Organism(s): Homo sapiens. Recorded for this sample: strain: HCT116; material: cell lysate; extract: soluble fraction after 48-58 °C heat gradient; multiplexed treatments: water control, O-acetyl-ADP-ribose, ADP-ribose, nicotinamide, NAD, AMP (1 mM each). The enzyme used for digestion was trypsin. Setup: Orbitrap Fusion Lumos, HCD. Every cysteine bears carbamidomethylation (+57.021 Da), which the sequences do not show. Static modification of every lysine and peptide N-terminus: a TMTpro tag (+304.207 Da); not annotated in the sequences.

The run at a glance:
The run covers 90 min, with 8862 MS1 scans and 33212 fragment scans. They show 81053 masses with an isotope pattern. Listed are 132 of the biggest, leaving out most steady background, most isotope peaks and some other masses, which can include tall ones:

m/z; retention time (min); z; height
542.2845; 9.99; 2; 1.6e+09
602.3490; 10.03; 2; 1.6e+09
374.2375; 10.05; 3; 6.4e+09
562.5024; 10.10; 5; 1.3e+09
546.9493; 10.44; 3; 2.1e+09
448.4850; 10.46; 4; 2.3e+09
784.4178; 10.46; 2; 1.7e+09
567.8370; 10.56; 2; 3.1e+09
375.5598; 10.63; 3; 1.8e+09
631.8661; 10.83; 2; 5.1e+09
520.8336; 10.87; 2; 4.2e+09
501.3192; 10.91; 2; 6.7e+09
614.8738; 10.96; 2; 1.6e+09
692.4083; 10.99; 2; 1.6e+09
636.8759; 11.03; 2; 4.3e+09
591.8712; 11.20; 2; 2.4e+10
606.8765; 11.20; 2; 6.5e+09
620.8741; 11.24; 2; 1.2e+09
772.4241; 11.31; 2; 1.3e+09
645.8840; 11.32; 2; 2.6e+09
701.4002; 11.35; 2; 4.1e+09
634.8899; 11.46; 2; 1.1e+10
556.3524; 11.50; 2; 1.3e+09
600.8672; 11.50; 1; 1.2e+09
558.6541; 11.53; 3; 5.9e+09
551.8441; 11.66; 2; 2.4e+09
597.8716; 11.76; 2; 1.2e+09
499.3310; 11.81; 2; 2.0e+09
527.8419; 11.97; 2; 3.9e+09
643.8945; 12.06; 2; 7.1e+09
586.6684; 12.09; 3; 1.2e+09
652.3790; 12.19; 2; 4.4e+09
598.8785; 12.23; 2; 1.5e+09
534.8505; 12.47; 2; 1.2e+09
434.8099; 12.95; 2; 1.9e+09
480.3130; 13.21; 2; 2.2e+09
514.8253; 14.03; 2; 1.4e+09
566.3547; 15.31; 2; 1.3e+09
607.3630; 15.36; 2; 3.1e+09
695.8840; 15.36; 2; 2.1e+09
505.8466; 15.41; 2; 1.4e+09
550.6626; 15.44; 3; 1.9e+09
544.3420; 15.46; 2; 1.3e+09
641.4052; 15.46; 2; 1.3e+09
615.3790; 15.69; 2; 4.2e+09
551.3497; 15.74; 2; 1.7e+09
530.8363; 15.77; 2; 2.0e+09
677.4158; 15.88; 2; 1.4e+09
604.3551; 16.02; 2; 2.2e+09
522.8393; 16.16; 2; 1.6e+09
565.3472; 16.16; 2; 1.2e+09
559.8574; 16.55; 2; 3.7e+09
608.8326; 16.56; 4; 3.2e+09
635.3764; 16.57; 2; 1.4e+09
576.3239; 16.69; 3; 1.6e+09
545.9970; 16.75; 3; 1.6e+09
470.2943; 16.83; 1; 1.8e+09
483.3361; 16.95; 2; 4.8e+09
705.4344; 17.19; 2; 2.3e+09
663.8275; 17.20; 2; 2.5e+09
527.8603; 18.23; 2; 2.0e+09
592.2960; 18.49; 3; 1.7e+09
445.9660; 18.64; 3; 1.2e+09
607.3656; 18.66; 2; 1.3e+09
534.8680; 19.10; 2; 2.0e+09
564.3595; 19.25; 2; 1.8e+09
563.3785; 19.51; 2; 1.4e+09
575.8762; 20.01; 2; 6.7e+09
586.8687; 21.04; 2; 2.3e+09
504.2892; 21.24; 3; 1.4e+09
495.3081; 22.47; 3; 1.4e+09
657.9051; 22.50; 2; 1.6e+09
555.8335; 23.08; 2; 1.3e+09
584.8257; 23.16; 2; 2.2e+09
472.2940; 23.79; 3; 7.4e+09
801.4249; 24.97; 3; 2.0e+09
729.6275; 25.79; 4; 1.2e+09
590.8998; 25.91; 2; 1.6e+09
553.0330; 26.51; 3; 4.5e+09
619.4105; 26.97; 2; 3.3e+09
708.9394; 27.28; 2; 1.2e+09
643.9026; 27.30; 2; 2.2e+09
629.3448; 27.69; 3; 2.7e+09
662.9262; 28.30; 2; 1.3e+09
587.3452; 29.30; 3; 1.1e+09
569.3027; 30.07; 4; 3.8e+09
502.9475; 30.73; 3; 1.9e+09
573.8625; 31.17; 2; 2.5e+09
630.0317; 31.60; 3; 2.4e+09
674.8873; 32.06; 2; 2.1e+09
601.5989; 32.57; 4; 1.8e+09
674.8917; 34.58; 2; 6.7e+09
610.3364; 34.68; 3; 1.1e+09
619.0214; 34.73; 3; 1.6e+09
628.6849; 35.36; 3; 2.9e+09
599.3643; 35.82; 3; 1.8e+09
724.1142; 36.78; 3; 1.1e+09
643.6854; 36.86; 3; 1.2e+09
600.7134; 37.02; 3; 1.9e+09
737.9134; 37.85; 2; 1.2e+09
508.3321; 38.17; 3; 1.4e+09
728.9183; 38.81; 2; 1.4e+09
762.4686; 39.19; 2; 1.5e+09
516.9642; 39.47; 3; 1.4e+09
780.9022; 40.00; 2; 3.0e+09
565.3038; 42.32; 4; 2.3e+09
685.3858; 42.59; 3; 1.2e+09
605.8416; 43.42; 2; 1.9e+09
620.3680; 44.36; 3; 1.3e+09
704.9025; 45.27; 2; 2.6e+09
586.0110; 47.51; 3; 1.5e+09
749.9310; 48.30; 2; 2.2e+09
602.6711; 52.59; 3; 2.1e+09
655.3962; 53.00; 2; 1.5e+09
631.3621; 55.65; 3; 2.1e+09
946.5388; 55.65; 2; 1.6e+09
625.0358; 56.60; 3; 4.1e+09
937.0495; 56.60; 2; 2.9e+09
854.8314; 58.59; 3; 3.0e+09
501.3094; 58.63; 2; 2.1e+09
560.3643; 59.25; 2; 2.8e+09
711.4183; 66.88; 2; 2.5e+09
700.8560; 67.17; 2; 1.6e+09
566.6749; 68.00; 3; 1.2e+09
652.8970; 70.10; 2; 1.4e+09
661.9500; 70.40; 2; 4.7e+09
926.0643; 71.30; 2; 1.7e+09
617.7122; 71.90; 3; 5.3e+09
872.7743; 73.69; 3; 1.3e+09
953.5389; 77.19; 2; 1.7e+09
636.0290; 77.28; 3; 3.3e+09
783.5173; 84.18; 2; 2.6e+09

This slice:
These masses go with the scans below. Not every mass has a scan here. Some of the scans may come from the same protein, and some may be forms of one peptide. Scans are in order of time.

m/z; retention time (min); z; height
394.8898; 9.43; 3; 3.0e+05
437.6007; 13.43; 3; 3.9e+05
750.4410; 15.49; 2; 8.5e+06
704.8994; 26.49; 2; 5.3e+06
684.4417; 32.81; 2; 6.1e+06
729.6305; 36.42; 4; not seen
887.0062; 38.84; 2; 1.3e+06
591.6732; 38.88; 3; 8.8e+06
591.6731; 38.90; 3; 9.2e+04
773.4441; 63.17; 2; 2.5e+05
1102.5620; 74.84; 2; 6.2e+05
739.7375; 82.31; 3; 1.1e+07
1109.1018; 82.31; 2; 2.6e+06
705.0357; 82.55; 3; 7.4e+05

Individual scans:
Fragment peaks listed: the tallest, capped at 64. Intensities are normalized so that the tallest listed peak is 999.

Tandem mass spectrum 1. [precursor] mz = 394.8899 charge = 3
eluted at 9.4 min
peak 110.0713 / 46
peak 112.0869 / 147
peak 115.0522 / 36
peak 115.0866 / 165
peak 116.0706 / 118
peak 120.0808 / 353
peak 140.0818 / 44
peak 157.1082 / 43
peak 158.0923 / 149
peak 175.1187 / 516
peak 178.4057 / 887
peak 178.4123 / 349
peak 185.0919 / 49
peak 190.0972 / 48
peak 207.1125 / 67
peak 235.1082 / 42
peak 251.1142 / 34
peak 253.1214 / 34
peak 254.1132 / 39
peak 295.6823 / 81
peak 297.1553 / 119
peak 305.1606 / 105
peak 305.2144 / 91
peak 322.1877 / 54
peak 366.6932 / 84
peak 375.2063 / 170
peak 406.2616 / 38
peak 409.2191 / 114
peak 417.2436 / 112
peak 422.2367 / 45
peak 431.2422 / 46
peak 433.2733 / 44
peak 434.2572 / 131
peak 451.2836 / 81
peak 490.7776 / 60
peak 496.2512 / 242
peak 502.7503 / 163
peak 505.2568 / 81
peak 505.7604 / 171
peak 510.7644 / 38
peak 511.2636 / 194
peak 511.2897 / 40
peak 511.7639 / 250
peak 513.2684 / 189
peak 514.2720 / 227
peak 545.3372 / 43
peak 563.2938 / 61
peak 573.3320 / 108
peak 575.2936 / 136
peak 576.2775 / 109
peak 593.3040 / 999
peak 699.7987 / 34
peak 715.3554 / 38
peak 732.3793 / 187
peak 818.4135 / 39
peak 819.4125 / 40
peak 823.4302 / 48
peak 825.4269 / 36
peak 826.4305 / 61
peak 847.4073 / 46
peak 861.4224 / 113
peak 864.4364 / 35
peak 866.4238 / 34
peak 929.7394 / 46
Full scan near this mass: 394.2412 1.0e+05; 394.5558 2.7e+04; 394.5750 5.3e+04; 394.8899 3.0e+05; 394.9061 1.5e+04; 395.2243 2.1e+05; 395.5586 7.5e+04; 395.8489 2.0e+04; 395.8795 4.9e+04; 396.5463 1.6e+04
First choice: ERPSSFR [confident]
Protein: Arginine/serine-rich protein PNISR (PNISR, Q8TF01)
Peak annotations:
mz,ion
593.3040,y5
175.1187,y1
120.0808,imm. F
496.2512,y4
732.3793,y6-NH3
375.2063,y6(2+)
158.0923,y1-NH3
112.0869,imm. R-NH3
575.2936,y5-H2O
434.2572,b1
297.1553,y5(2+)
409.2191,y3
576.2775,y5-NH3
573.3320,b2-NH3
305.1606,y2-NH3
305.2144,tag ion
366.6932,y6-NH3(2+)
295.6823,b2(2+)
207.1125,internal SF-CO
322.1877,y2
185.0919,internal PS
431.2422,b5(2+)
422.2367,b5-H2O(2+)
157.1082,y1-H2O
235.1082,internal SF
406.2616,a1

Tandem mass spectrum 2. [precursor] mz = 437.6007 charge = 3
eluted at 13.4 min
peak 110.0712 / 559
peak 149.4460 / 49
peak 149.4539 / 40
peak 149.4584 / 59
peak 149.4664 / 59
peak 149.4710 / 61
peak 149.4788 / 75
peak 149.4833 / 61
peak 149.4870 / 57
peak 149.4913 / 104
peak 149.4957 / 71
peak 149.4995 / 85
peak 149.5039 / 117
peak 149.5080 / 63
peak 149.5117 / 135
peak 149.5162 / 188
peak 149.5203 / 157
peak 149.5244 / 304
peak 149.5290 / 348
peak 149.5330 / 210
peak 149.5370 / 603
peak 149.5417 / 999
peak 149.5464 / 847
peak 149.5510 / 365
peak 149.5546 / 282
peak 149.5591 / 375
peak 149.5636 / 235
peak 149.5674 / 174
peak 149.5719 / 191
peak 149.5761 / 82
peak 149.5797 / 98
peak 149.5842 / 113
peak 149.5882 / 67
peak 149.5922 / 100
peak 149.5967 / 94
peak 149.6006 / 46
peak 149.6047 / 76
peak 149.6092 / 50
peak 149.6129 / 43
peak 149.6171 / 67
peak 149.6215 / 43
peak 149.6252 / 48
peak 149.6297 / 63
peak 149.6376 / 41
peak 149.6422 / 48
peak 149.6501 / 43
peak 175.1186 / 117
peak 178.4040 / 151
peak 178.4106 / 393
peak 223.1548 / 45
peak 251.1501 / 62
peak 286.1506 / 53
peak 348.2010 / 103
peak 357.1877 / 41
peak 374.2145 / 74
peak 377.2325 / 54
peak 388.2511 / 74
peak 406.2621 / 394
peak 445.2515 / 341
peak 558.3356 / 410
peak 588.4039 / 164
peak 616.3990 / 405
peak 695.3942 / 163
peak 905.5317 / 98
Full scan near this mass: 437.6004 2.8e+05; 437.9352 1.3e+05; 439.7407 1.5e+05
First choice: TPLHLAAQR [confident]
Protein: Receptor-interacting serine/threonine-protein kinase 4 (RIPK4, P57078)
Peak annotations:
mz,ion
110.0712,imm. H
558.3356,y5
616.3990,b3
406.2621,b1
445.2515,y4
588.4039,a3
695.3942,y6
175.1186,y1
348.2010,y6(2+)
905.5317,y8
374.2145,y3
377.2325,b4(2+)
286.1506,y2-NH3
357.1877,y3-NH3

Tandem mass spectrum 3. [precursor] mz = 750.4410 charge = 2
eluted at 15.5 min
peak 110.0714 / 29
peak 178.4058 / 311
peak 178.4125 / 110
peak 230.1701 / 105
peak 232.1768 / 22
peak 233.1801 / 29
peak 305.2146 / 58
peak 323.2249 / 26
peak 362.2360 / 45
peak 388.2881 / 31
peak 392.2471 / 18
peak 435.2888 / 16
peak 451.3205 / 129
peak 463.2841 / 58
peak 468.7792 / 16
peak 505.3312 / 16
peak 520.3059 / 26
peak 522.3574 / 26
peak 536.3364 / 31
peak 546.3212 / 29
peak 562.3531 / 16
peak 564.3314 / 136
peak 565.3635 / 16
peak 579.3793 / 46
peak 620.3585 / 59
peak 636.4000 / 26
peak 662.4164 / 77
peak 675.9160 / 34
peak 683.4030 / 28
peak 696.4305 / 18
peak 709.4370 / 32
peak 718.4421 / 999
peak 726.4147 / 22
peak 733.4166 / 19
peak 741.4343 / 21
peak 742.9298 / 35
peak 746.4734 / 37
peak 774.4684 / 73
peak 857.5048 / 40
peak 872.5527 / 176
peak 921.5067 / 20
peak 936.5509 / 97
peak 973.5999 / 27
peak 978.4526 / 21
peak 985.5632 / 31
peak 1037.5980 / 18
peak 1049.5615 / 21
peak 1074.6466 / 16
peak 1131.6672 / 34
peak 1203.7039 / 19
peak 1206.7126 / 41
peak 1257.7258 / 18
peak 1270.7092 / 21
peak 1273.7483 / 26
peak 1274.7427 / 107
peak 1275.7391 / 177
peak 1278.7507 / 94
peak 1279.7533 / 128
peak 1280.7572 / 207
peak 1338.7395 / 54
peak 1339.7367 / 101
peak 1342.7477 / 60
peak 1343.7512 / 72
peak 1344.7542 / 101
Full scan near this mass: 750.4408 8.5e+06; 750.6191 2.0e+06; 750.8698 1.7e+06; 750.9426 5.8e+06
First choice: GTTPLM[Oxidation]QK [confident]
Protein: a variant or close relative of Catenin delta-1 (CTNND1, O60716)
Peak annotations:
mz,ion
718.4421,p-CH4SO(2+)
872.5527,y5-CH4SO
564.3314,b3
451.3205,y1
936.5509,y5
662.4164,y3-CH4SO
774.4684,b5
305.2146,tag ion
463.2841,b2
579.3793,y2
362.2360,b1
857.5048,b6-CH4SO
746.4734,a5
536.3364,a3
985.5632,b7-CH4SO
546.3212,b3-H2O
973.5999,y6-CH4SO
726.4147,y3
1049.5615,b7
741.4343,p-H2O(2+)
921.5067,b6
1037.5980,y6
562.3531,y2-NH3
1074.6466,y7-CH4SO
468.7792,y5(2+)
435.2888,a2

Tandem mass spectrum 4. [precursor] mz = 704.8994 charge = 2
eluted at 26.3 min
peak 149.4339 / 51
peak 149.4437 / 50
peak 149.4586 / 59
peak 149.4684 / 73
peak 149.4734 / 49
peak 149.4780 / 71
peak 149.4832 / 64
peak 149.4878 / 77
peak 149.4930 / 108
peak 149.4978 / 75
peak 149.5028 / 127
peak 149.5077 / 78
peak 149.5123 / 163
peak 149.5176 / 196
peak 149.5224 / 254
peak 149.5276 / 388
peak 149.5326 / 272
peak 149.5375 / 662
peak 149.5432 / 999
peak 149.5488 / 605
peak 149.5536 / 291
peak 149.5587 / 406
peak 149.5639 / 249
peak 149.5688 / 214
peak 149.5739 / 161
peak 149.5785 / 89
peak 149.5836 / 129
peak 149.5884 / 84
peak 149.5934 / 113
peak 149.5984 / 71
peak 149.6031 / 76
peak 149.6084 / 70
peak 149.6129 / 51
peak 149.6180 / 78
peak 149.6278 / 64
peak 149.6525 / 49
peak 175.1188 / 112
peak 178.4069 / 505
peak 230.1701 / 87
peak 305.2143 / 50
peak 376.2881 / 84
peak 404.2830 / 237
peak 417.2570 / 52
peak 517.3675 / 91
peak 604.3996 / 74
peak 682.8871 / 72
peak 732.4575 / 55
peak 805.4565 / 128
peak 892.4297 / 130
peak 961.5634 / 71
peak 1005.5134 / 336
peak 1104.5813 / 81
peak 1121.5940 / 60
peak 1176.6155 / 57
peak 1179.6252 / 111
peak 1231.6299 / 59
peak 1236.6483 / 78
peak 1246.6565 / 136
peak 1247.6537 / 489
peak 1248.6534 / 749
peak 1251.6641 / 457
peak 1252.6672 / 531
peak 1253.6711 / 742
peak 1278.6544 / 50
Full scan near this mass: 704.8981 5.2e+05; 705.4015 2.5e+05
First choice: VLTNTAGCLR [fairly confident]
Protein: Catenin delta-1 (CTNND1, O60716)
Peak annotations:
mz,ion
1005.5134,y9
404.2830,b1
892.4297,y8
175.1188,y1
517.3675,b2
376.2881,a1
961.5634,b7
1121.5940,b8
732.4575,b4
305.2143,tag ion

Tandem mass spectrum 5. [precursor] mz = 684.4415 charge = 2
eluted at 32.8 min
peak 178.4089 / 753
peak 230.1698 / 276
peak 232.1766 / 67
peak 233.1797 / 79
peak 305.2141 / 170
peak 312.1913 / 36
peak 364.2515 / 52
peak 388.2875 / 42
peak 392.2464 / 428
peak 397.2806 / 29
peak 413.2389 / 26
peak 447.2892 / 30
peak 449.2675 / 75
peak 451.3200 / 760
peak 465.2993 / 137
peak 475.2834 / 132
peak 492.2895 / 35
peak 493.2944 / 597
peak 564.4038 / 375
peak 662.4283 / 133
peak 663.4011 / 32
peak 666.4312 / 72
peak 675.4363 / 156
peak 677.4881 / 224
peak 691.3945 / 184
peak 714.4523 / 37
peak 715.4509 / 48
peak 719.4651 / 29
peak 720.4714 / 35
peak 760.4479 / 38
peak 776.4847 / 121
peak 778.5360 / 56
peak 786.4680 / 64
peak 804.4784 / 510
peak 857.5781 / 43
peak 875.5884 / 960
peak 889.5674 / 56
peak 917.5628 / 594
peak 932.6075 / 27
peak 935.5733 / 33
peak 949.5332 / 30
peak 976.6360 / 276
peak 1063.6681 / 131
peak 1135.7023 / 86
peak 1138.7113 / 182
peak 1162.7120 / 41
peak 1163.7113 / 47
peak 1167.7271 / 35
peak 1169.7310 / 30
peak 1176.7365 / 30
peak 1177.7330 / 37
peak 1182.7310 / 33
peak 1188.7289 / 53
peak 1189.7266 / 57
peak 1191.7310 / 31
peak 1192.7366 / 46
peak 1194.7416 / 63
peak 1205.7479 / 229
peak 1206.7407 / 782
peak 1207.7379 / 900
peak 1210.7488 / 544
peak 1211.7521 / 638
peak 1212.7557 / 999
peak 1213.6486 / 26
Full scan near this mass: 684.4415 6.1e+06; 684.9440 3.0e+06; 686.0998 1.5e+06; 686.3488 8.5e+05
First choice: STPTLIK [fairly confident]
Protein: Myocardin-related transcription factor A (MRTFA, Q969V6)
Peak annotations:
mz,ion
875.5884,y5
451.3200,y1
493.2944,b2
917.5628,b6
804.4784,b5
392.2464,b1
564.4038,y2
976.6360,y6
677.4881,y3
691.3945,b4
305.2141,tag ion
675.4363,p-H2O(2+)
465.2993,a2
475.2834,b2-H2O
776.4847,a5
786.4680,b5-H2O
778.5360,y4
889.5674,a6
364.2515,a1
857.5781,y5-H2O
312.1913,internal PTL
663.4011,a4
413.2389,internal TPTL

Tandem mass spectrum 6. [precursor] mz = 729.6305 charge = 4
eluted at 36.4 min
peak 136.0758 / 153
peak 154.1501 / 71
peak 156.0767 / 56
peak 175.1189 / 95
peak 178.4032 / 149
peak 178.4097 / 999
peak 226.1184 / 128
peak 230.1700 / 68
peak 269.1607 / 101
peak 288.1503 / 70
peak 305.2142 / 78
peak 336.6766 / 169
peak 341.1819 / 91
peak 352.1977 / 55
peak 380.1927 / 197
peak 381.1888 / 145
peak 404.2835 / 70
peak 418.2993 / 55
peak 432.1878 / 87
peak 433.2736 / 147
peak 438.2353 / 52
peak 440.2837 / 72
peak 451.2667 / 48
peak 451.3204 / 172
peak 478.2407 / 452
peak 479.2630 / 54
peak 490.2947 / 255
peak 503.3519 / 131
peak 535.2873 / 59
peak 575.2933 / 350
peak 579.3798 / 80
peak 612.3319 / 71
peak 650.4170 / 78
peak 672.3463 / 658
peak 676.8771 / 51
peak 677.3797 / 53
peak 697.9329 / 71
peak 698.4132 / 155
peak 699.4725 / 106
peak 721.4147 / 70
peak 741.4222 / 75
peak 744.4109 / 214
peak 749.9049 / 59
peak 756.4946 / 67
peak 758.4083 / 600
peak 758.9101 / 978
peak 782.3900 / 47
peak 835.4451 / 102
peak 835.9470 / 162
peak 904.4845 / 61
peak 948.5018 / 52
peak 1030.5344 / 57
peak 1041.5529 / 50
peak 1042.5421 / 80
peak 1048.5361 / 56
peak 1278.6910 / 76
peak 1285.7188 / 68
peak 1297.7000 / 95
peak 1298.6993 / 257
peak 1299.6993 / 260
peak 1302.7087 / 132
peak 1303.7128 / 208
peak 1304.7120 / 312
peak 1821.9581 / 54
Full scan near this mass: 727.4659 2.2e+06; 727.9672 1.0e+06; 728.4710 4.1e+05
First choice: unassigned

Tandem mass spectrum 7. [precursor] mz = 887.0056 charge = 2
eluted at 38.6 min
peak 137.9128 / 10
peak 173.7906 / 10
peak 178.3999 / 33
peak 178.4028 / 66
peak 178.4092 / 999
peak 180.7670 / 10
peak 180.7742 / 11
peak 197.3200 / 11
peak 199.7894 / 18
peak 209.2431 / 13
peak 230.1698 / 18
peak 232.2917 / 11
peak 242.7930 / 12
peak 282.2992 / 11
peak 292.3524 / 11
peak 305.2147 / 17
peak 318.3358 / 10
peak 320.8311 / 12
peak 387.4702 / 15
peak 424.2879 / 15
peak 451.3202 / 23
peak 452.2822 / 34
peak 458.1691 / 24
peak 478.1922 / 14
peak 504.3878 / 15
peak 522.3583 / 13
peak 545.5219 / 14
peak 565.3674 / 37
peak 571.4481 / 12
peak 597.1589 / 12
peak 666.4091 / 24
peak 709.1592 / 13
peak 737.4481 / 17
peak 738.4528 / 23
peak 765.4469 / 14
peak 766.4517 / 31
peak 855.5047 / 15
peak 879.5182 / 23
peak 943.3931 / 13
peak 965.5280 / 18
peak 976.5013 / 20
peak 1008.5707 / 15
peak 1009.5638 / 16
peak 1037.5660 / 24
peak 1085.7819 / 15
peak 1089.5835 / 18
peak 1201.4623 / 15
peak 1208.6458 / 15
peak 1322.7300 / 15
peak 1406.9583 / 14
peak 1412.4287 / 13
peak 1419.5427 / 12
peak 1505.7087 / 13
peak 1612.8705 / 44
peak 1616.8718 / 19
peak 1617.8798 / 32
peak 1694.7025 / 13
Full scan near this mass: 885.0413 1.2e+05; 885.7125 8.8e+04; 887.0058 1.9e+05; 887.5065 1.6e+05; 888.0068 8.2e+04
First choice: FIAEEAAASGAK [fairly confident]
Protein: Inositol monophosphatase 2 (IMPA2, O14732)
Peak annotations:
mz,ion
565.3674,b2
452.2822,b1
666.4091,y4
879.5182,y7
451.3202,y1
1089.5835,b8-H2O
965.5280,b6
305.2147,tag ion
737.4481,y5
1208.6458,y10
424.2879,a1
1008.5707,y8
765.4469,b4
522.3583,y2

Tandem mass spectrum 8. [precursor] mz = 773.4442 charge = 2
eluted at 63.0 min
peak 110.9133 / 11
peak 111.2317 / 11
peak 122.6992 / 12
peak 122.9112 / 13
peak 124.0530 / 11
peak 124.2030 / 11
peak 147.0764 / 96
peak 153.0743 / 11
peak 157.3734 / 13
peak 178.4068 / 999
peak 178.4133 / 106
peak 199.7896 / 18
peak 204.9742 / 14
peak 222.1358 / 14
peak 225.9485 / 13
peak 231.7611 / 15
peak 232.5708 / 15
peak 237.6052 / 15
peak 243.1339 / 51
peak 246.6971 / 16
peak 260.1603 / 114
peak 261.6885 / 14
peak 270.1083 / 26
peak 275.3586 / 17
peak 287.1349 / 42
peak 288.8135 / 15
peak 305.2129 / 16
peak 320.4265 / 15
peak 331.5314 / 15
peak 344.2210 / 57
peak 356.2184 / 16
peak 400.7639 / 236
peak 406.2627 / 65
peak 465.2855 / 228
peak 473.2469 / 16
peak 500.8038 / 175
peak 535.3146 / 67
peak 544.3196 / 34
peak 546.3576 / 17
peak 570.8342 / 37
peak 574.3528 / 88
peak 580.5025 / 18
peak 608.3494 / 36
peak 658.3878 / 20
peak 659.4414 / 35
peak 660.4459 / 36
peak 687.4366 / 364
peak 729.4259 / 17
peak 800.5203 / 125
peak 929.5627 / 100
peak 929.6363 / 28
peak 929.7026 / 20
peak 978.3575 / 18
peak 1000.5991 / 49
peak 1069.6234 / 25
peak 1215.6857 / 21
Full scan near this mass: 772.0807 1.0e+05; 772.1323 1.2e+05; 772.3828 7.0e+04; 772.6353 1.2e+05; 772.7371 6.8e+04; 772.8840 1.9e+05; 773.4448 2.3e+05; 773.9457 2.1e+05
First choice: TPAILEASAGAIQ [confident]
Protein: Catenin delta-1 (CTNND1, O60716)
Peak annotations:
mz,ion
687.4366,b4
800.5203,b5
260.1603,y2
929.5627,b6
147.0764,y1
574.3528,b3
406.2627,b1
243.1339,y2-NH3
1000.5991,b7
287.1349,internal ASAG
659.4414,a4
1069.6234,b8-H2O
1215.6857,b10
546.3576,a3
305.2129,tag ion
356.2184,internal ILE

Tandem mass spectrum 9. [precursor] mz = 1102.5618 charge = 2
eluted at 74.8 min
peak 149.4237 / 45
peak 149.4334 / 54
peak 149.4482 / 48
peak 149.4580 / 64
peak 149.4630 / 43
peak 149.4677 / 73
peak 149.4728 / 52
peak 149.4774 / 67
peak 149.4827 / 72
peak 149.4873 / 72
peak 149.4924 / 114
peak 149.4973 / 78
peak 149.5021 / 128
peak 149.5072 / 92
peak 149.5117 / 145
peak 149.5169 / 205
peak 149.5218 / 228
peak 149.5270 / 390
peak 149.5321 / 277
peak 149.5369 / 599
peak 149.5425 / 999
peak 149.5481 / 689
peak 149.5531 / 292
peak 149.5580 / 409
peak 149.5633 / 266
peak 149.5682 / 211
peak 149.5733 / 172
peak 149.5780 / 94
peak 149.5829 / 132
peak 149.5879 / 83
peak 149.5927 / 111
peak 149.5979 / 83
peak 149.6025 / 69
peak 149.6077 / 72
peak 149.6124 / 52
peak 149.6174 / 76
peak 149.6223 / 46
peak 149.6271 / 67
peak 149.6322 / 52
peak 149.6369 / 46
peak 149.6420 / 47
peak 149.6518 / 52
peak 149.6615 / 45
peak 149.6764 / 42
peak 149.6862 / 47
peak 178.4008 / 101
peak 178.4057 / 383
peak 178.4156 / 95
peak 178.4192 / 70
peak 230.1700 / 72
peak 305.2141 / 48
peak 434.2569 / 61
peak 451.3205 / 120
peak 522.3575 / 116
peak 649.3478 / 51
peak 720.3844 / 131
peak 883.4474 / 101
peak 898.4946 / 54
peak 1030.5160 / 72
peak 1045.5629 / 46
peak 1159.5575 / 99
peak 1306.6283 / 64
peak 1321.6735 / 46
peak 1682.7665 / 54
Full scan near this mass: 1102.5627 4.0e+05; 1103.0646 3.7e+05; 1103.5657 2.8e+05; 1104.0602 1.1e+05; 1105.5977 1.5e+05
First choice: ENTAYFEFFNDAK [fairly confident]
Protein: Dystonin (DST, Q03001)
Peak annotations:
mz,ion
720.3844,b4
451.3205,y1
522.3575,y2
883.4474,b5
1159.5575,b7
1030.5160,b6
1306.6283,b8
434.2569,b1
898.4946,y5
1682.7665,b11
649.3478,b3
305.2141,tag ion
1321.6735,y8
1045.5629,y6

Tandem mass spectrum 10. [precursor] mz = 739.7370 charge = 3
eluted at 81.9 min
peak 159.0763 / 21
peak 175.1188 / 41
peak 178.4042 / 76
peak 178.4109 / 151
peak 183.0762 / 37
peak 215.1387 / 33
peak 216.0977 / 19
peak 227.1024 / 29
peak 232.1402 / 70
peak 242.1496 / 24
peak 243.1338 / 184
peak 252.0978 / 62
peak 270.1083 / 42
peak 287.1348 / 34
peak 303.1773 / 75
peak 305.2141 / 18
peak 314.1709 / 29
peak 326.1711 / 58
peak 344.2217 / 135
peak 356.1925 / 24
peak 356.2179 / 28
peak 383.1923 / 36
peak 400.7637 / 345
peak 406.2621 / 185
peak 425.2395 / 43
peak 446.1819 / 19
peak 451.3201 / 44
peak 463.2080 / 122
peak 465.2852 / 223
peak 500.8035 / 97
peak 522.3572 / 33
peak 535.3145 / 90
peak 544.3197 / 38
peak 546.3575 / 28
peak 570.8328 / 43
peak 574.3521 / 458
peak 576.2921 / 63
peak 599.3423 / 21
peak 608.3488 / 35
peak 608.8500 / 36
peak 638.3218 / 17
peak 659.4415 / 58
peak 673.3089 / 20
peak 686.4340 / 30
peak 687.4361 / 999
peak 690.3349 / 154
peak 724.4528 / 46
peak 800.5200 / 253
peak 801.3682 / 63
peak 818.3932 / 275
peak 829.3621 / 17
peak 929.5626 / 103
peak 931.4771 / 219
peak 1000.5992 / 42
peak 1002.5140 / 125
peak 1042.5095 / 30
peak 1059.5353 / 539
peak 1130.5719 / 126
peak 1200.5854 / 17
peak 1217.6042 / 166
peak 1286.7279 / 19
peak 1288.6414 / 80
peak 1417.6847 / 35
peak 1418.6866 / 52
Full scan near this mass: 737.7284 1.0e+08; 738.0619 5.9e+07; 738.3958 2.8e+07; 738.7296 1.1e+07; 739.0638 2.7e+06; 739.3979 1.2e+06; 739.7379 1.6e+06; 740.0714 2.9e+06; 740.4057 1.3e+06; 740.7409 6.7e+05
Relative to scan 8, the neutral mass is about 671.32 Da heavier. Shared peaks include scan 8's b1, b3, b4, b5, b6 and b7. Moved by the same mass: that scan's y1 to 818.3932 (y7 here), y2 to 931.4771 (y8 here).
First choice: TPAILEASAGAIQNLCAGR [confident]
Protein: Catenin delta-1 (CTNND1, O60716)
Peak annotations:
mz,ion
687.4361,b4
1059.5353,y10
574.3521,b3
818.3932,y7
800.5200,b5
931.4771,y8
406.2621,b1
243.1338,internal LE
1217.6042,y12
690.3349,y6
1130.5719,y11
1002.5140,y9
463.2080,y4
929.5626,b6
1288.6414,y13
303.1773,y3
232.1402,y2
576.2921,y5
801.3682,y7-NH3
659.4415,a4
1418.6866,y14+i
1000.5992,b7
175.1188,y1
1417.6847,y14
287.1348,internal ASAG
215.1387,internal LE-CO
1042.5095,y10-NH3
314.1709,internal LEA
546.3575,a3
356.2179,internal ILE
356.1925,internal IQN
242.1496,internal IQ
159.0763,internal AS
673.3089,y6-NH3
216.0977,internal SAG
1286.7279,b11
446.1819,y4-NH3
305.2141,tag ion
1200.5854,y12-NH3

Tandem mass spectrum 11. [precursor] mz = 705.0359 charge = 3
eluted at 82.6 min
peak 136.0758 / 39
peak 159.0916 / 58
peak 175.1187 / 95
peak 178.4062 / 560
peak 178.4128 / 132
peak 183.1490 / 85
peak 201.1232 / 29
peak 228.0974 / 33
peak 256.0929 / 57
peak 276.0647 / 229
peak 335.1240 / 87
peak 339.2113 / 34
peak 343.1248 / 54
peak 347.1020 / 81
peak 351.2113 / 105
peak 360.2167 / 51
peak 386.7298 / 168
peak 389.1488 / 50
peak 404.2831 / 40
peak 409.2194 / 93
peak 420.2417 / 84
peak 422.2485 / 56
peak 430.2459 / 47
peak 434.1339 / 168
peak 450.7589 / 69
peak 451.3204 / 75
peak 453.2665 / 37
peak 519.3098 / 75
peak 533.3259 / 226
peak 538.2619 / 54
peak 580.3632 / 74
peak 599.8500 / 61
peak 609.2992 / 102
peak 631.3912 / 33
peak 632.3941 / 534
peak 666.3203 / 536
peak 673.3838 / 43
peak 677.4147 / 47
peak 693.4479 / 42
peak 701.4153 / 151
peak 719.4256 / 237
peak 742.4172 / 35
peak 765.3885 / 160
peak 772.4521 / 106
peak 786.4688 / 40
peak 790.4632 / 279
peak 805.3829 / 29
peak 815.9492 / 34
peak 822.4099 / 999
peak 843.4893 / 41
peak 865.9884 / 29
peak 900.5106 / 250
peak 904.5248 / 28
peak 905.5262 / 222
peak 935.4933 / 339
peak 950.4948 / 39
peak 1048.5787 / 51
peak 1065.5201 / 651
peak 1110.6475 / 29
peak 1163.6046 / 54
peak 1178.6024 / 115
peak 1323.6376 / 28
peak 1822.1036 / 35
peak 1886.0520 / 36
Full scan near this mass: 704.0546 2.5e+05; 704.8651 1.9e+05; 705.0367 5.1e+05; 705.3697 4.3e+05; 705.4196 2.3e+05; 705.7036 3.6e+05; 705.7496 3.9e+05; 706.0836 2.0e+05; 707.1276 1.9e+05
First choice: DLVSACDLLGVGAEYAR [confident]
Protein: MAU2 chromatid cohesion factor homolog (MAU2, Q9Y6X3)
Peak annotations:
mz,ion
822.4099,y8
1065.5201,b7
666.3203,y6
632.3941,b3
935.4933,y9
790.4632,b5
719.4256,b4
276.0647,internal CD
533.3259,b2
434.1339,internal SACD
765.3885,y7
701.4153,b4-H2O
1178.6024,b8
772.4521,b5-H2O
609.2992,y5
175.1187,y1
409.2194,y3
420.2417,b1
347.1020,internal ACD
1163.6046,y11
538.2619,y4
1048.5787,y10
389.1488,internal CDL
950.4948,b6
136.0758,imm. Y
805.3829,y8-NH3
1323.6376,y12

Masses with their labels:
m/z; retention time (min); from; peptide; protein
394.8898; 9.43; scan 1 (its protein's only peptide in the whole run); ERPSSFR; PNISR (rests on one peptide)
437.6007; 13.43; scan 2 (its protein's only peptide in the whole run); TPLHLAAQR; RIPK4 (rests on one peptide)
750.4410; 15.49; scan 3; GTTPLM[Oxidation]QK; a variant or close relative of CTNND1
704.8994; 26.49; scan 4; VLTNTAGCLR; CTNND1
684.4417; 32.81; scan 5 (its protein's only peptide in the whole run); STPTLIK; MRTFA (rests on one peptide)
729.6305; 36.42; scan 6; unlabelled; -
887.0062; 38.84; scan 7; FIAEEAAASGAK; IMPA2
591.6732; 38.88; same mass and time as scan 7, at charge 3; FIAEEAAASGAK; IMPA2
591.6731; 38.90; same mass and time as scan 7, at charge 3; FIAEEAAASGAK; IMPA2
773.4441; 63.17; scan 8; TPAILEASAGAIQ; CTNND1
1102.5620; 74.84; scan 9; ENTAYFEFFNDAK; DST
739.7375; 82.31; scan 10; TPAILEASAGAIQNLCAGR; CTNND1
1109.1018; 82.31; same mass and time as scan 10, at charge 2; TPAILEASAGAIQNLCAGR; CTNND1
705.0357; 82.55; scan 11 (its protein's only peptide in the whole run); DLVSACDLLGVGAEYAR; MAU2 (rests on one peptide)

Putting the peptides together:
- Scans 3, 4, 8 and 10: 4 peptides of Catenin delta-1 (CTNND1, O60716) or of its close relatives.